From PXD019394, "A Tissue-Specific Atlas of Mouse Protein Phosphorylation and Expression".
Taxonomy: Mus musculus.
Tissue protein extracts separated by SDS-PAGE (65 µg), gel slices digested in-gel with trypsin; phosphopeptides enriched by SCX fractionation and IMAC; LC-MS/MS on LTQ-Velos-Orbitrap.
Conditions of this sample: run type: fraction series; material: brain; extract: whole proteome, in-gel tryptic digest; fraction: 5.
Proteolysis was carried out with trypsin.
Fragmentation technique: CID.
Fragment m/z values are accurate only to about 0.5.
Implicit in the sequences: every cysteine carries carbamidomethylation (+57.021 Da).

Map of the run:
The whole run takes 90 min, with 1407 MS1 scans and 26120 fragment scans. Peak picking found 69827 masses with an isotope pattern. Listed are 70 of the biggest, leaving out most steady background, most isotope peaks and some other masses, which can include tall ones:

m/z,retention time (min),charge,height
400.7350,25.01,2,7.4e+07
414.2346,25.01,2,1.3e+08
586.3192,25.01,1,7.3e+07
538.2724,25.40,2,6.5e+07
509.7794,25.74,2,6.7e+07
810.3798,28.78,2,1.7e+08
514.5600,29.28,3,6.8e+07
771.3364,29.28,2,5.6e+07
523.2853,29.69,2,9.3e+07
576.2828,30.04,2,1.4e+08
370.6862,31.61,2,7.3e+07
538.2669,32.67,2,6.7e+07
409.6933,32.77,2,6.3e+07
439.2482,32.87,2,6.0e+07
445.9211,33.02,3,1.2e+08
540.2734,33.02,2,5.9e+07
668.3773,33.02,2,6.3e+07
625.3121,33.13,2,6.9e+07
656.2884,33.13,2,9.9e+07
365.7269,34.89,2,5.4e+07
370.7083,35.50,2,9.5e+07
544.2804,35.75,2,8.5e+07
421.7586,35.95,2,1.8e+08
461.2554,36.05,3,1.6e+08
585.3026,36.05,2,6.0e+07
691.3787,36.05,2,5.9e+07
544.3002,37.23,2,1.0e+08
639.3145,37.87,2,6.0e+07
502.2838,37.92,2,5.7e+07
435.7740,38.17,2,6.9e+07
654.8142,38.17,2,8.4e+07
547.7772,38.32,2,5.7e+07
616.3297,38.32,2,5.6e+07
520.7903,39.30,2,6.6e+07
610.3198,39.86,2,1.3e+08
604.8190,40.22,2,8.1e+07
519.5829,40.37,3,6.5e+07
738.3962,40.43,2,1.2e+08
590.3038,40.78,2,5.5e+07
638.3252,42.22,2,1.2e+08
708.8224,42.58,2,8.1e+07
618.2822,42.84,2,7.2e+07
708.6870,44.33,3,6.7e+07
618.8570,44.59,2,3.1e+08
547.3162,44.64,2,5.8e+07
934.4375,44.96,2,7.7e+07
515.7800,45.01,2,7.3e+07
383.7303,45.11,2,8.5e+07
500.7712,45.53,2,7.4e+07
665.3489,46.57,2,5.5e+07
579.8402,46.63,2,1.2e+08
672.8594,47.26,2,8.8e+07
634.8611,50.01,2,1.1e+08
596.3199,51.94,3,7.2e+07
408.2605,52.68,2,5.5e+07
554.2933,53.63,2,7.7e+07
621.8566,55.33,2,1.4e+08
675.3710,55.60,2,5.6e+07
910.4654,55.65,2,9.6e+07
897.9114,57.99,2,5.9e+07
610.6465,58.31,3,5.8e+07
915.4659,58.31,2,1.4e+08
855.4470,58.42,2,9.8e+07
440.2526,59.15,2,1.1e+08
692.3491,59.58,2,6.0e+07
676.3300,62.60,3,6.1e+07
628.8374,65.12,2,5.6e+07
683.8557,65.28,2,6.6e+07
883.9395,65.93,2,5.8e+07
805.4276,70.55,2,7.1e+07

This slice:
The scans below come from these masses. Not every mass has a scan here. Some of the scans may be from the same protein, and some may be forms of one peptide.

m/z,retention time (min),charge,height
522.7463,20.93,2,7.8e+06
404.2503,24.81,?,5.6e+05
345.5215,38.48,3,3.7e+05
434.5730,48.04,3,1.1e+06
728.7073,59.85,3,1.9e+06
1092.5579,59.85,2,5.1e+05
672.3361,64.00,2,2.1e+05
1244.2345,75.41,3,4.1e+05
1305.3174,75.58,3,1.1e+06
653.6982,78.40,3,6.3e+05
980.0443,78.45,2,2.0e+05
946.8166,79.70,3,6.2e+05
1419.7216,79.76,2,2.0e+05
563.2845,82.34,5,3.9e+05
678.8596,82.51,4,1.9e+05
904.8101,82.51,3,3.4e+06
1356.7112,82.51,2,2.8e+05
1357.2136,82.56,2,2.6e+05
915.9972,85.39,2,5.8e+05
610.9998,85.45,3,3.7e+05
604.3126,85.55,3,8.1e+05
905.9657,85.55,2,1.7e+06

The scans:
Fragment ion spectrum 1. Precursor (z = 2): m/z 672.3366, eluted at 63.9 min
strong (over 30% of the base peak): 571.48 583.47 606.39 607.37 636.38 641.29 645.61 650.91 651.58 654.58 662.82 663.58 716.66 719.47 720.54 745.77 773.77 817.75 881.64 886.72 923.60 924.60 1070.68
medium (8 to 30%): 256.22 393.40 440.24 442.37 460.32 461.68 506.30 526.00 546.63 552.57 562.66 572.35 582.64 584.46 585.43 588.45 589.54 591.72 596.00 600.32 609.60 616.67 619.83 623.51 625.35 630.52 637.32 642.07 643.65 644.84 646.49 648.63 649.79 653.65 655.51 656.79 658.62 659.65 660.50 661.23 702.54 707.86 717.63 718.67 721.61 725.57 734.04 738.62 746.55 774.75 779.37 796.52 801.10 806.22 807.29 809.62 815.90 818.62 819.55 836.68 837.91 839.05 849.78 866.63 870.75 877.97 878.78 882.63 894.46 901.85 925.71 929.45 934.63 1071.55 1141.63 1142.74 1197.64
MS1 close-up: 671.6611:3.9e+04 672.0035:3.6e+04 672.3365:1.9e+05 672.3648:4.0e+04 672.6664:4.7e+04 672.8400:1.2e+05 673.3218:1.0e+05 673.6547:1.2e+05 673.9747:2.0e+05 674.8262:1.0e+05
Peak annotations:
m/z 606.39: y5
m/z 719.47: y6 +L
m/z 866.63: y7 +F
m/z 923.60: y8 +G
m/z 1070.68: y9 +F
m/z 1141.63: y10 +A
m/z 571.48: y10^2
m/z 625.35: b6
m/z 1197.64: b11
m/z 256.22: b3-H2O
m/z 460.32: b5-H2O
m/z 607.37: y5 13C
m/z 1071.55: y9 13C
Best match: TTAFGFLN(deam)ALCK (fairly confident)

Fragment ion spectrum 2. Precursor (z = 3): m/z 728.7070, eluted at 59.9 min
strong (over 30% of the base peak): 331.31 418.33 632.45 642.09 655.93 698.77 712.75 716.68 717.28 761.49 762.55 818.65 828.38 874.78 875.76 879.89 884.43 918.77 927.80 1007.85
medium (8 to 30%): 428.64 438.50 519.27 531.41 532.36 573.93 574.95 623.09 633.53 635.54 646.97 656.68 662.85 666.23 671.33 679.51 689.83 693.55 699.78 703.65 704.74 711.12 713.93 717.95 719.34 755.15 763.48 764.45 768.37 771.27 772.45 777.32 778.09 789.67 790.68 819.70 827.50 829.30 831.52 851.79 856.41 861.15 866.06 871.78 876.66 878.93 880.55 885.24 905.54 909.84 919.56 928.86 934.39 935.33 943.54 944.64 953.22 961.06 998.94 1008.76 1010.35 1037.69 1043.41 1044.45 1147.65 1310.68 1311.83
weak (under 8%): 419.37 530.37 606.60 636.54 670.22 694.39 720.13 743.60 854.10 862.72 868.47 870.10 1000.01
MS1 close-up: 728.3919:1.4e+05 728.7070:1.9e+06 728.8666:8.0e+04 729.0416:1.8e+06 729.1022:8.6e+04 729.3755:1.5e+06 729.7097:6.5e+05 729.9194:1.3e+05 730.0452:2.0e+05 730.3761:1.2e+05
Peak annotations:
m/z 331.31: y3 +SPK
m/z 418.33: y4 +S
m/z 531.41: y5 +L
m/z 632.45: y6 +T
m/z 761.49: y7 +E
m/z 1037.69: y9 +YL
m/z 698.77: y12^2 +KDD
m/z 755.15: y13^2 +I
m/z 828.38: y14^2 +F
m/z 1007.85: y17^2 +EQT
m/z 1043.41: y18^2 +A
m/z 1147.65: b10
m/z 1310.68: b11 +Y
m/z 655.93: b11^2
m/z 712.75: b12^2 +L
m/z 827.50: b14^2 +ET
m/z 884.43: b15^2 +L
m/z 927.80: b16^2 +S
m/z 743.60: y7-H2O
m/z 870.10: y15-H2O^2
m/z 818.65: b14-H2O^2
m/z 918.77: b16-H2O^2
m/z 419.37: y4 13C
m/z 633.53: y6 13C
m/z 762.55: y7 13C
m/z 1311.83: b11 13C
Best match: VAEQTFIKDDYLETLSSPK (confident)

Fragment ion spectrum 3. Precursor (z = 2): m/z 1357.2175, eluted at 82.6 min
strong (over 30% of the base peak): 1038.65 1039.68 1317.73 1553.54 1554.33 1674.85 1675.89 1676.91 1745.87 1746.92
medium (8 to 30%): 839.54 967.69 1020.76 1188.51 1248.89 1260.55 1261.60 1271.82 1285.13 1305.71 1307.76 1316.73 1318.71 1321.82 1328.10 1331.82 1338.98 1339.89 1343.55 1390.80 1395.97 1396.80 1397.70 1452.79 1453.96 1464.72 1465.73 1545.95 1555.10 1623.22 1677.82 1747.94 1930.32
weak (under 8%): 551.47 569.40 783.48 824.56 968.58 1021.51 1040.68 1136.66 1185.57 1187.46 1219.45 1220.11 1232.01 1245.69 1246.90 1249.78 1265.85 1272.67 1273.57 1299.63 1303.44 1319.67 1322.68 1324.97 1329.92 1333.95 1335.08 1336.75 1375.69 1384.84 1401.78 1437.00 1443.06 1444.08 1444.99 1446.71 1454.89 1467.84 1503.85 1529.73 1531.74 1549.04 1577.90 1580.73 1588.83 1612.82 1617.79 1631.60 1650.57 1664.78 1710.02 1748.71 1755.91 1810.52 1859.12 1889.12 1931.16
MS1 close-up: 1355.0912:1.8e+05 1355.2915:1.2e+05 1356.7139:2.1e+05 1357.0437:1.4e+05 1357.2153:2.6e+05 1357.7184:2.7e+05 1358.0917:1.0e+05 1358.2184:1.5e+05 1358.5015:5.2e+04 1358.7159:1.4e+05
Peak annotations:
m/z 824.56: y7
m/z 1260.55: y11
m/z 1317.73: y12 +G
m/z 1464.72: y13 +F
m/z 1577.90: y14 +L
m/z 1674.85: y15 +P
m/z 1745.87: y16 +A
m/z 1859.12: y17 +L
m/z 1930.32: y18 +A
m/z 569.40: b5
m/z 783.48: b7 +TL
m/z 967.69: b9 +AL
m/z 1038.65: b10 +A
m/z 1248.89: b12 +PL
m/z 1395.97: b13 +F
m/z 1452.79: b14 +G
m/z 1889.12: b18
m/z 1299.63: y12-H2O
m/z 1446.71: y13-H2O
m/z 551.47: b5-H2O
m/z 1020.76: b10-H2O
m/z 968.58: b9 13C
m/z 1039.68: b10 13C
m/z 1249.78: b12 13C
m/z 1318.71: y12 13C
m/z 1396.80: b13 13C
m/z 1675.89: y15 13C
m/z 1746.92: y16 13C
m/z 1931.16: y18 13C
Best match: KPLDDTLALAPLFGPPLESAFDEQK picked at isotope +1 (confident)

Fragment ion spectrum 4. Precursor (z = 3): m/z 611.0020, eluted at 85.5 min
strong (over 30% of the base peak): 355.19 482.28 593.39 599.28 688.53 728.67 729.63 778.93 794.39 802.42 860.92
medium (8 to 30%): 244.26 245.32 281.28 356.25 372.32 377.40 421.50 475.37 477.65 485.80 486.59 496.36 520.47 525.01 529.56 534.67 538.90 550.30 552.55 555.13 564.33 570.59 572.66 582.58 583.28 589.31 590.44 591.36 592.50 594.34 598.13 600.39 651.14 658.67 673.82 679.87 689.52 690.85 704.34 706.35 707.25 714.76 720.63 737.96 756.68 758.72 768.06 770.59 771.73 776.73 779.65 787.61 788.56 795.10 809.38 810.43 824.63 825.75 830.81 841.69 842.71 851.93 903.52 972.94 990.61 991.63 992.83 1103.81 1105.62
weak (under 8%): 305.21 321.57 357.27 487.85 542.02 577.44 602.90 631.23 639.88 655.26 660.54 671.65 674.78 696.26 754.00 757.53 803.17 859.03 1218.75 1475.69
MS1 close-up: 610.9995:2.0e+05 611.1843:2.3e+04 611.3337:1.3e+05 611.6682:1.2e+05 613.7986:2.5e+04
Peak annotations:
m/z 244.26: y2 +PK
m/z 841.69: y7
m/z 421.50: y7^2
m/z 572.66: y10^2 +SSQ
m/z 802.42: y14^2
m/z 475.37: b4
m/z 688.53: b6 +NV
m/z 990.61: b9 +SSQ
m/z 1103.81: b10 +L
m/z 552.55: b10^2
m/z 673.82: b12^2 +LE
m/z 737.96: b13^2 +E
m/z 794.39: b14^2 +L
m/z 824.63: y7-NH3
m/z 660.54: a6
m/z 728.67: y13^2 or y6
m/z 689.52: b6 13C
m/z 825.75: y7-NH3 13C
m/z 842.71: y7 13C
m/z 991.63: b9 13C
Best match: IDFVNVSSQLLEELPK (confident)

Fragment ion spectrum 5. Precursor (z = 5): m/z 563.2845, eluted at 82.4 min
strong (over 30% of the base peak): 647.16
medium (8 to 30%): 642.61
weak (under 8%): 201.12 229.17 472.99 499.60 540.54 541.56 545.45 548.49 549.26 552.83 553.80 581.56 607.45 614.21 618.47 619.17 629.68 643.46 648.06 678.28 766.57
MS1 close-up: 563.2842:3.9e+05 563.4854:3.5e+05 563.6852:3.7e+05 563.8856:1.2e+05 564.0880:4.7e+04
Peak annotations:
m/z 581.56: y4
m/z 618.47: y9^2
m/z 647.16: b11^2
Best match: GLCNLVILDMYGNIIIWNQENYR picked at isotope +1 (doubtful); else LDFSTALVVCPLNTALNWMNEFEK (doubtful); else GLCNLVILDMYGN(deam)IIIWNQENYR (doubtful)

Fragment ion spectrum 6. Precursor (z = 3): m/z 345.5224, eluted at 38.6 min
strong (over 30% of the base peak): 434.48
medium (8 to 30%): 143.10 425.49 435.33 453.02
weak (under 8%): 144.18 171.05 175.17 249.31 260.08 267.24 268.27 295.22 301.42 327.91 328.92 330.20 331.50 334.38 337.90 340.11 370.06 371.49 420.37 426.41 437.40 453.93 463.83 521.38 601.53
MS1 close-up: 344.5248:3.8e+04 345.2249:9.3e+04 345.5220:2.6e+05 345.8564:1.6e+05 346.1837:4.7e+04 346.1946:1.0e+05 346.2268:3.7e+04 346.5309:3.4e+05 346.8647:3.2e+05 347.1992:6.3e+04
Peak annotations: -
Best match: none found

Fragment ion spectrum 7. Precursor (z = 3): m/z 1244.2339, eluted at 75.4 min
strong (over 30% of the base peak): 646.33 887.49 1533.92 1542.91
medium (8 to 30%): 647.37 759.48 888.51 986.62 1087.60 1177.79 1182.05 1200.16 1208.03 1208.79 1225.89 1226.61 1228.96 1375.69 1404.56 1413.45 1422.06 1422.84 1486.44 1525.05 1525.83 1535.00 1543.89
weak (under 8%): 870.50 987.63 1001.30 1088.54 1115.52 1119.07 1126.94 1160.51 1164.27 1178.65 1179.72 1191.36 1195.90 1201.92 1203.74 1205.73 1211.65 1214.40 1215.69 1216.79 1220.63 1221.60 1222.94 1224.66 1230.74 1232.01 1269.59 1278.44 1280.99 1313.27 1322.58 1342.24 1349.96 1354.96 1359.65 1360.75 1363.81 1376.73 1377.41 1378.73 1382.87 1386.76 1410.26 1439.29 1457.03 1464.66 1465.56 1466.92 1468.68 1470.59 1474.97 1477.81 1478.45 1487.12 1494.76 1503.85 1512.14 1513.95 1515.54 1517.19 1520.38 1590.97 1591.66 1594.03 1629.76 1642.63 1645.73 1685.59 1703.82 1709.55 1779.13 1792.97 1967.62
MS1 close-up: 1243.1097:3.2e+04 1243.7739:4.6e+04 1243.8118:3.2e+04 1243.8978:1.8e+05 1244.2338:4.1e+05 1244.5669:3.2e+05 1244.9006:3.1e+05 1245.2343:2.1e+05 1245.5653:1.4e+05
Peak annotations:
m/z 646.33: y5
m/z 759.48: y6 +I
m/z 887.49: y7 +Q
m/z 986.62: y8 +V
m/z 1087.60: y9 +T
m/z 1360.75: y11 +LC
m/z 1439.29: y25^2
m/z 1115.52: b9
m/z 1375.69: b11 +FI
m/z 1422.06: b25^2
m/z 1486.44: b26^2 +Q
m/z 1542.91: b27^2 +I
m/z 870.50: y7-NH3
m/z 1703.82: b15-H2O
m/z 1413.45: b25-H2O^2 or b25-NH3^2
m/z 1533.92: b27-H2O^2 or b13
m/z 647.37: y5 13C
m/z 888.51: y7 13C
m/z 987.63: y8 13C
m/z 1088.54: y9 13C
m/z 1376.73: b11 13C
Best match: LTHNCLNFDFIGTSTDESSDDLCTVQIPTSWR picked at isotope +1 (tentative); else LTHN(deam)CLNFDFIGTSTDESSDDLCTVQIPTSWR (doubtful); else LTHNCLN(deam)FDFIGTSTDESSDDLCTVQIPTSWR (doubtful)

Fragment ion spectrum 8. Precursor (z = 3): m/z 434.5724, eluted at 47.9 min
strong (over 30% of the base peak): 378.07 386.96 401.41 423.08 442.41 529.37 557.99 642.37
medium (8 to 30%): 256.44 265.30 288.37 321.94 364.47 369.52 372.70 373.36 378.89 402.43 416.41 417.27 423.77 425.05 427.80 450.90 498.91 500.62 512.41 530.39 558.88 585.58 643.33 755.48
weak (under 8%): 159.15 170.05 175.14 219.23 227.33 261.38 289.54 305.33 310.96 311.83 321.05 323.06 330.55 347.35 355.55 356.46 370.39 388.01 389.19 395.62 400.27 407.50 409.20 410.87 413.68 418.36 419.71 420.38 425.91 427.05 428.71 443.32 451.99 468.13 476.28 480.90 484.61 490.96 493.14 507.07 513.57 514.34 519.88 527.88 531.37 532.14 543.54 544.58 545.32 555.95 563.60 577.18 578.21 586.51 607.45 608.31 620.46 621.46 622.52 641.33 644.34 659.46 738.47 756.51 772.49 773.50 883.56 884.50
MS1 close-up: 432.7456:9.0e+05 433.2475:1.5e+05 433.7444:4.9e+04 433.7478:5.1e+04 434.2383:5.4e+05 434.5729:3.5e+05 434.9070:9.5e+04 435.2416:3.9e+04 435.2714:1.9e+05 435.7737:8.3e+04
Peak annotations:
m/z 175.14: y1 +R
m/z 288.37: y2 +L
m/z 401.41: y3 +I
m/z 529.37: y4 +Q
m/z 265.30: y4^2
m/z 642.37: y5 +L
m/z 321.94: y5^2
m/z 500.62: y8^2 +KDN
m/z 557.99: y9^2 +D
m/z 545.32: b4
m/z 659.46: b5 +N
m/z 772.49: b6 +L
m/z 386.96: b6^2
m/z 450.90: b7^2 +Q
m/z 512.41: y4-NH3
m/z 402.43: y3 13C
m/z 530.39: y4 13C
m/z 643.33: y5 13C
Best match: WDKDNLQILR picked at isotope +1 (fairly confident); else SSIIQNNLPTSK (doubtful)

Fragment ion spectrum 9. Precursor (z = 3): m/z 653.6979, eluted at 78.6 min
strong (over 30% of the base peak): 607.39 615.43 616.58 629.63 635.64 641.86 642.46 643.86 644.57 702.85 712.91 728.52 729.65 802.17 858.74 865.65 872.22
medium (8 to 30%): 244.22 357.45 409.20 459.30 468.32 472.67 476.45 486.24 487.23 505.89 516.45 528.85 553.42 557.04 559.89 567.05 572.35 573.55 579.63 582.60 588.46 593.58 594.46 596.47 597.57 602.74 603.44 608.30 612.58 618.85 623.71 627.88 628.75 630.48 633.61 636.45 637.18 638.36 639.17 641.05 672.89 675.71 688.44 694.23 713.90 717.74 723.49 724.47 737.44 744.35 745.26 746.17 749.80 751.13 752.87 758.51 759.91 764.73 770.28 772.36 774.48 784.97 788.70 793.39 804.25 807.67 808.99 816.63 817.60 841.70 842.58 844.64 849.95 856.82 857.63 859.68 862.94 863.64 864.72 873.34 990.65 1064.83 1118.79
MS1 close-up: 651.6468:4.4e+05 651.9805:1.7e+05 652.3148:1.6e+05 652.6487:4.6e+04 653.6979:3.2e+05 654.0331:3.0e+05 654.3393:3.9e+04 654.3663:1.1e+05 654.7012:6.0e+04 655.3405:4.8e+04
Against scan 4, this peptide measures about 128.09 Da heavier. The peaks in common include scan 4's y2, y7 and y10^2. Shifted by that mass, divided by the ion's charge: scan 4's b4 to 603.44 (b5 here), b6 to 816.63 (b7 here), b10^2 to 616.58 (b11^2 here), b12^2 to 737.44 (b13^2 here), b14^2 to 858.74 (b15^2 here).
Peak annotations:
m/z 244.22: y2 +PK
m/z 615.43: y5 +EEL
m/z 728.52: y6 +L
m/z 841.70: y7 +L
m/z 528.85: y9^2 +SQ
m/z 572.35: y10^2 +S
m/z 603.44: b5
m/z 816.63: b7 +NV
m/z 990.65: b9 +SS
m/z 559.89: b10^2 +Q
m/z 616.58: b11^2 +L
m/z 737.44: b13^2 +LE
m/z 858.74: b15^2 +EL
m/z 468.32: y4-H2O
m/z 607.39: b11-H2O^2
m/z 802.17: y14^2 or b14^2
m/z 729.65: y6 13C
m/z 817.60: b7 13C
m/z 842.58: y7 13C
Best match: KIDFVNVSSQLLEELPK (confident)

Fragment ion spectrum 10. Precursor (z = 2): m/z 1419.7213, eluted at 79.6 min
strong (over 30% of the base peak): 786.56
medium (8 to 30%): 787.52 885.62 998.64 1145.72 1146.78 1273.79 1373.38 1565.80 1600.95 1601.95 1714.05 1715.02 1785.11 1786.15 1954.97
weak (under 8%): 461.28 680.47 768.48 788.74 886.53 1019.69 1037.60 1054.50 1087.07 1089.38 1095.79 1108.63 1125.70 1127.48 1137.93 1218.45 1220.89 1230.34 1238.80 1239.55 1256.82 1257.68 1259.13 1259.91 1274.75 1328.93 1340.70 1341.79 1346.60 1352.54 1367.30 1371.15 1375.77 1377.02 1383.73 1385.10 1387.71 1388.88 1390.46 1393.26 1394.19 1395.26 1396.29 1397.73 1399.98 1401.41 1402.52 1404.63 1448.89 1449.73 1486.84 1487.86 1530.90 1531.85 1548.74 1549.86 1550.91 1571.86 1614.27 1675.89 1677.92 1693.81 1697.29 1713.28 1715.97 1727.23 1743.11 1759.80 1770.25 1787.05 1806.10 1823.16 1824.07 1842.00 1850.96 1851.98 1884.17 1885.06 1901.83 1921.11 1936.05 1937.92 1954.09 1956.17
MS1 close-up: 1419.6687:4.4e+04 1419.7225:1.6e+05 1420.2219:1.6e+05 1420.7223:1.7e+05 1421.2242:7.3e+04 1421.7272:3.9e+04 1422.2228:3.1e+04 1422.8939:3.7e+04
Peak annotations:
m/z 461.28: y5
m/z 786.56: y8 +PID
m/z 885.62: y9 +V
m/z 998.64: y10 +L
m/z 1145.72: y11 +F
m/z 1273.79: y12 +Q
m/z 1486.84: y14 +NV
m/z 1600.95: y15 +N
m/z 1714.05: y16 +L
m/z 1785.11: y17 +A
m/z 1884.17: y18 +V
m/z 1054.50: b10
m/z 1125.70: b11 +A
m/z 1565.80: b15
m/z 1693.81: b16 +Q
m/z 1954.09: b18 +FL
m/z 768.48: y8-H2O
m/z 1256.82: y12-NH3
m/z 1037.60: b10-NH3
m/z 1108.63: b11-NH3
m/z 1548.74: b15-NH3
m/z 1675.89: b16-H2O
m/z 1936.05: b18-H2O
m/z 787.52: y8 13C
m/z 886.53: y9 13C
m/z 1146.78: y11 13C
m/z 1257.68: y12-NH3 13C
m/z 1274.75: y12 13C
m/z 1487.86: y14 13C
m/z 1549.86: b15-NH3 13C
m/z 1601.95: y15 13C
m/z 1715.02: y16 13C
m/z 1786.15: y17 13C
m/z 1885.06: y18 13C
Best match: YNTDAMSTAVALNNVQFLVPIDGGVTK (confident)

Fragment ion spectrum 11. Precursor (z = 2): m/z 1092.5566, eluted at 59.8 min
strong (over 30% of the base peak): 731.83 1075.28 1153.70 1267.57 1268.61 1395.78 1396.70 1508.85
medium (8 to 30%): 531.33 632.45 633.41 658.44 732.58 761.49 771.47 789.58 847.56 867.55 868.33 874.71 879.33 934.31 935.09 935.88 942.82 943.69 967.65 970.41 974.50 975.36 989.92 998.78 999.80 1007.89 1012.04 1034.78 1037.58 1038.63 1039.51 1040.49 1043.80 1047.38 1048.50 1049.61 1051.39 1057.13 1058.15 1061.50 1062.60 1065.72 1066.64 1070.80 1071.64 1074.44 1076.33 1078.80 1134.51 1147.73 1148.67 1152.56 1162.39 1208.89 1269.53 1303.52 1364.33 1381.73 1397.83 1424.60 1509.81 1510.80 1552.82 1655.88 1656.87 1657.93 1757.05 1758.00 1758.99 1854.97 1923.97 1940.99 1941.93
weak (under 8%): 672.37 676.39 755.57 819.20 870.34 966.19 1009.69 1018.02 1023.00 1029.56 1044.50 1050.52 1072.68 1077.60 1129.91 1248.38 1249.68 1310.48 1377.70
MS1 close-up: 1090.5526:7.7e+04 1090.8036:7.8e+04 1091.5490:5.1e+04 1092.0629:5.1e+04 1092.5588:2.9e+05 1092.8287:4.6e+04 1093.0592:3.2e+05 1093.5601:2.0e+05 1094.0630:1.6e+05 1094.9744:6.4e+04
Same neutral mass as scan 2, in a different charge state and at about the same time. Shared peaks include that scan's b10, y5, y6, y7 and y9.
Peak annotations:
m/z 531.33: y5
m/z 632.45: y6 +T
m/z 761.49: y7 +E
m/z 1037.58: y9 +YL
m/z 1152.56: y10 +D
m/z 1267.57: y11 +D
m/z 1395.78: y12 +K
m/z 1508.85: y13 +I
m/z 1655.88: y14 +F
m/z 1757.05: y15 +T
m/z 676.39: b6
m/z 789.58: b7 +I
m/z 1147.73: b10 +KDD
m/z 1552.82: b13 +YLE
m/z 1940.99: b17
m/z 1249.68: y11-H2O
m/z 1377.70: y12-H2O
m/z 658.44: b6-H2O
m/z 771.47: b7-H2O
m/z 1923.97: b17-NH3
m/z 633.41: y6 13C
m/z 1038.63: y9 13C
m/z 1148.67: b10 13C
m/z 1268.61: y11 13C
m/z 1396.70: y12 13C
m/z 1509.81: y13 13C
m/z 1941.93: b17 13C
Best match: VAEQTFIKDDYLETLSSPK (confident)

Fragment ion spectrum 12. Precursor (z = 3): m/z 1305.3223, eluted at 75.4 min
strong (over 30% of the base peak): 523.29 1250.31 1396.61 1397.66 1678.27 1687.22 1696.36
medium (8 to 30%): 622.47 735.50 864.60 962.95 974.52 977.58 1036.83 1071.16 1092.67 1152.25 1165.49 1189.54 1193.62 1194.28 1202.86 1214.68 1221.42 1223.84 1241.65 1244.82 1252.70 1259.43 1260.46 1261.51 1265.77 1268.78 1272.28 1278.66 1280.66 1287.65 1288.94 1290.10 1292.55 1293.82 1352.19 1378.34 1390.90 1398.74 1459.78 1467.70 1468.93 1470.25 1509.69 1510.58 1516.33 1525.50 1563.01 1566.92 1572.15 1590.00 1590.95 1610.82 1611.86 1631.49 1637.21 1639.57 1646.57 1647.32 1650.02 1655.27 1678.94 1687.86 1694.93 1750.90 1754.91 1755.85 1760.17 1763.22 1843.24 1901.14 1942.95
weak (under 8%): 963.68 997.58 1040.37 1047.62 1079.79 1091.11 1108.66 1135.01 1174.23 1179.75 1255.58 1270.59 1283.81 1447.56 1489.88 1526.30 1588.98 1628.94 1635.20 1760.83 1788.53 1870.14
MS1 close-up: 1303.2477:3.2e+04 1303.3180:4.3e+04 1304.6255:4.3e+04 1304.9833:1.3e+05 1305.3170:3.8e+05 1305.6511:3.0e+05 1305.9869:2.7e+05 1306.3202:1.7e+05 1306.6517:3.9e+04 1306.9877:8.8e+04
Peak annotations:
m/z 523.29: y5
m/z 622.47: y6 +V
m/z 735.50: y7 +L
m/z 864.60: y8 +E
m/z 977.58: y9 +I
m/z 1092.67: y10 +D
m/z 1252.70: y11 +C
m/z 1396.61: y13 +SG
m/z 1509.69: y14 +L
m/z 1610.82: y15 +T
m/z 1754.91: y17 +GS
m/z 1036.83: y20^2 +TSE
m/z 1174.23: y22^2 +QF
m/z 1223.84: y23^2 +V
m/z 1378.34: y26^2 +PLV
m/z 1470.25: y28^2 +PS
m/z 1655.27: y32^2
m/z 1763.22: y34^2 +SE
m/z 974.52: b9
m/z 1255.58: b12 +PSP
m/z 1467.70: b14 +LV
m/z 1566.92: b15 +V
m/z 1694.93: b16 +Q
m/z 1942.95: b18 +FT
m/z 1108.66: b21^2 +SEG
m/z 1152.25: b22^2 +S
m/z 1202.86: b23^2 +T
m/z 1259.43: b24^2 +L
m/z 1590.00: b30^2
m/z 1646.57: b31^2 +L
m/z 1760.17: b34^2 +VGA
m/z 1788.53: b35^2 +G
m/z 1870.14: b36^2 +Y
m/z 1292.55: y12-NH3
m/z 1293.82: b25-H2O^2
m/z 1459.78: b28-H2O^2
m/z 1516.33: b29-H2O^2
m/z 1750.90: b34-H2O^2
m/z 1250.31: b24-H2O^2 or y36-H2O^3
m/z 1525.50: b29^2 or y29-H2O^2
m/z 1687.22: b32-H2O^2 or b32-NH3^2
m/z 1397.66: y13 13C
m/z 1510.58: y14 13C
m/z 1611.86: y15 13C
m/z 1755.85: y17 13C
Best match: FQLSEGPSKPSPLVVQFTSEGSTLSGCDIELVGAGYR picked at isotope +1 (fairly confident)

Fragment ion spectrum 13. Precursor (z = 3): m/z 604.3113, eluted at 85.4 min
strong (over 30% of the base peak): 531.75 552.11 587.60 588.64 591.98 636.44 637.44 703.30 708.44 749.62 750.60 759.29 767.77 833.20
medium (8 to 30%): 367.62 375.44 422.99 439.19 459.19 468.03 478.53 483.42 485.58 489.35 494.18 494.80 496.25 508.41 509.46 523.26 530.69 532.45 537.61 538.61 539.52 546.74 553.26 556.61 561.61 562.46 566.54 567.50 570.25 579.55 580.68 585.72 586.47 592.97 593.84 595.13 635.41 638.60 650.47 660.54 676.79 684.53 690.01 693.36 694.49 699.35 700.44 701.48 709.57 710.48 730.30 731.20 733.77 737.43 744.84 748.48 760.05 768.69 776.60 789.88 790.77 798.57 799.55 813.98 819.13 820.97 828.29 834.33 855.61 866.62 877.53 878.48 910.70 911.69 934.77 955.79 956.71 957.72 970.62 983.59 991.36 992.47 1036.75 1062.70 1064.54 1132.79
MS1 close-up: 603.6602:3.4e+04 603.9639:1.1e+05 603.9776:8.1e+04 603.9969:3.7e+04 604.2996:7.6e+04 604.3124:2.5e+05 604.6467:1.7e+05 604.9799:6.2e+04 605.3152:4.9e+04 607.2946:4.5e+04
Peak annotations:
m/z 508.41: y4
m/z 636.44: y5 +Q
m/z 749.62: y6 +L
m/z 468.03: y8^2 +NA
m/z 635.41: b6
m/z 748.48: b7 +L
m/z 877.53: b8 +E
m/z 496.25: b9^2 +N
m/z 1062.70: b10 +A
m/z 531.75: b10^2
m/z 703.30: b13^2 +LQT
m/z 776.60: b14^2 +F
m/z 833.20: b15^2 +I
m/z 767.77: y14^2 or b14-H2O^2
m/z 750.60: y6 13C
Best match: LYGDDALENALQTFIK (confident)

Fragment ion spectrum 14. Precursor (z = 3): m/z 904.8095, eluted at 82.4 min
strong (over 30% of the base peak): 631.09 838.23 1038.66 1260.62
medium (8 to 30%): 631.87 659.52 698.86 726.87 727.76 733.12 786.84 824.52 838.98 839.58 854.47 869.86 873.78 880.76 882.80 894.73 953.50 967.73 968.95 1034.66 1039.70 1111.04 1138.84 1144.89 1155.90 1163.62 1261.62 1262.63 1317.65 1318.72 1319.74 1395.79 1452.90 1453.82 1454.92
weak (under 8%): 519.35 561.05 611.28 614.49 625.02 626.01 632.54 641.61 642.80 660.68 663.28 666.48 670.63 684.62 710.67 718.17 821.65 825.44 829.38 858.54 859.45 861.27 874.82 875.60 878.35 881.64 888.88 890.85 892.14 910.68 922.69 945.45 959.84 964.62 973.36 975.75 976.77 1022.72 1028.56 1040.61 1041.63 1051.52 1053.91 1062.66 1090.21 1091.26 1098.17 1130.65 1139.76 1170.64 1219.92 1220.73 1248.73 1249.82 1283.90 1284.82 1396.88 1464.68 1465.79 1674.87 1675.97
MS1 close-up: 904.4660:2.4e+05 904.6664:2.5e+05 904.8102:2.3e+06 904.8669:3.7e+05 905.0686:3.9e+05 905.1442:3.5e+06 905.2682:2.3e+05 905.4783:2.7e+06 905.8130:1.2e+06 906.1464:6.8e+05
Peak annotations:
m/z 519.35: y4
m/z 953.50: y8
m/z 1163.62: y10 +PL
m/z 1260.62: y11 +P
m/z 631.09: y11^2
m/z 1317.65: y12 +G
m/z 659.52: y12^2
m/z 1464.68: y13 +F
m/z 733.12: y13^2
m/z 1674.87: y15 +PL
m/z 838.23: y15^2
m/z 873.78: y16^2 +A
m/z 854.47: b8
m/z 1038.66: b10 +LA
m/z 1248.73: b12 +PL
m/z 625.02: b12^2
m/z 1395.79: b13 +F
m/z 698.86: b13^2
m/z 1452.90: b14 +G
m/z 726.87: b14^2
m/z 880.76: b17^2 +PPL
m/z 1039.70: b10 13C
m/z 1249.82: b12 13C
m/z 1261.62: y11 13C
m/z 1318.72: y12 13C
m/z 1396.88: b13 13C
m/z 1453.82: b14 13C
m/z 1675.97: y15 13C
Best match: KPLDDTLALAPLFGPPLESAFDEQK (confident)

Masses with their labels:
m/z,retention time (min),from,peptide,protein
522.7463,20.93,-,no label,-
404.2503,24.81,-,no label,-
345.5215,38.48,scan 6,no label,-
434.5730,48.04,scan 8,WDKDNLQILR picked at isotope +1,-
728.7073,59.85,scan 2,VAEQTFIKDDYLETLSSPK,Sgip1
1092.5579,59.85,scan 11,VAEQTFIKDDYLETLSSPK,Sgip1
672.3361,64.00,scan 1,TTAFGFLN(deam)ALCK,Sv2a
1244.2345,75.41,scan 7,LTHNCLNFDFIGTSTDESSDDLCTVQIPTSWR picked at isotope +1 (only a guess),"Xpo7, if the peptide is right"
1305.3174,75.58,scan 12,FQLSEGPSKPSPLVVQFTSEGSTLSGCDIELVGAGYR picked at isotope +1,Sgip1
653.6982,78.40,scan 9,KIDFVNVSSQLLEELPK,a variant or close relative of Exoc1
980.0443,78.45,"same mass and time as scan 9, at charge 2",KIDFVNVSSQLLEELPK,a variant or close relative of Exoc1
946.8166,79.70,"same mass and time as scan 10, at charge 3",YNTDAMSTAVALNNVQFLVPIDGGVTK,Sgip1
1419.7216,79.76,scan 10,YNTDAMSTAVALNNVQFLVPIDGGVTK,Sgip1
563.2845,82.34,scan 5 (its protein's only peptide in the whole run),GLCNLVILDMYGNIIIWNQENYR picked at isotope +1 (only a guess),"Lrrc9, if the peptide is right (rests on one peptide)"
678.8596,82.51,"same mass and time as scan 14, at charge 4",KPLDDTLALAPLFGPPLESAFDEQK,Sgip1
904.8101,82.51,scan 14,KPLDDTLALAPLFGPPLESAFDEQK,Sgip1
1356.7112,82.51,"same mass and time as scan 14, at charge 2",KPLDDTLALAPLFGPPLESAFDEQK,Sgip1
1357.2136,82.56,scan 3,KPLDDTLALAPLFGPPLESAFDEQK picked at isotope +1,Sgip1
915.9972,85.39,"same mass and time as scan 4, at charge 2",IDFVNVSSQLLEELPK,a variant or close relative of Exoc1
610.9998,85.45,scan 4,IDFVNVSSQLLEELPK,a variant or close relative of Exoc1
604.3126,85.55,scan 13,LYGDDALENALQTFIK,Xpo7
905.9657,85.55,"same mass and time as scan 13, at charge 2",LYGDDALENALQTFIK,Xpo7

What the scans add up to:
- Scans 2, 3, 10, 11, 12 and 14: 4 peptides of SH3-containing GRB2-like protein 3-interacting protein 1 (Sgip1, Q8VD37). These scans cover residues 189-213, 382-400, 687-713 and 753-789 of its 806 residues.
- Scans 4 and 9: 2 peptides of Exocyst complex component 1 (Exoc1, Q8R3S6) or of its close relatives.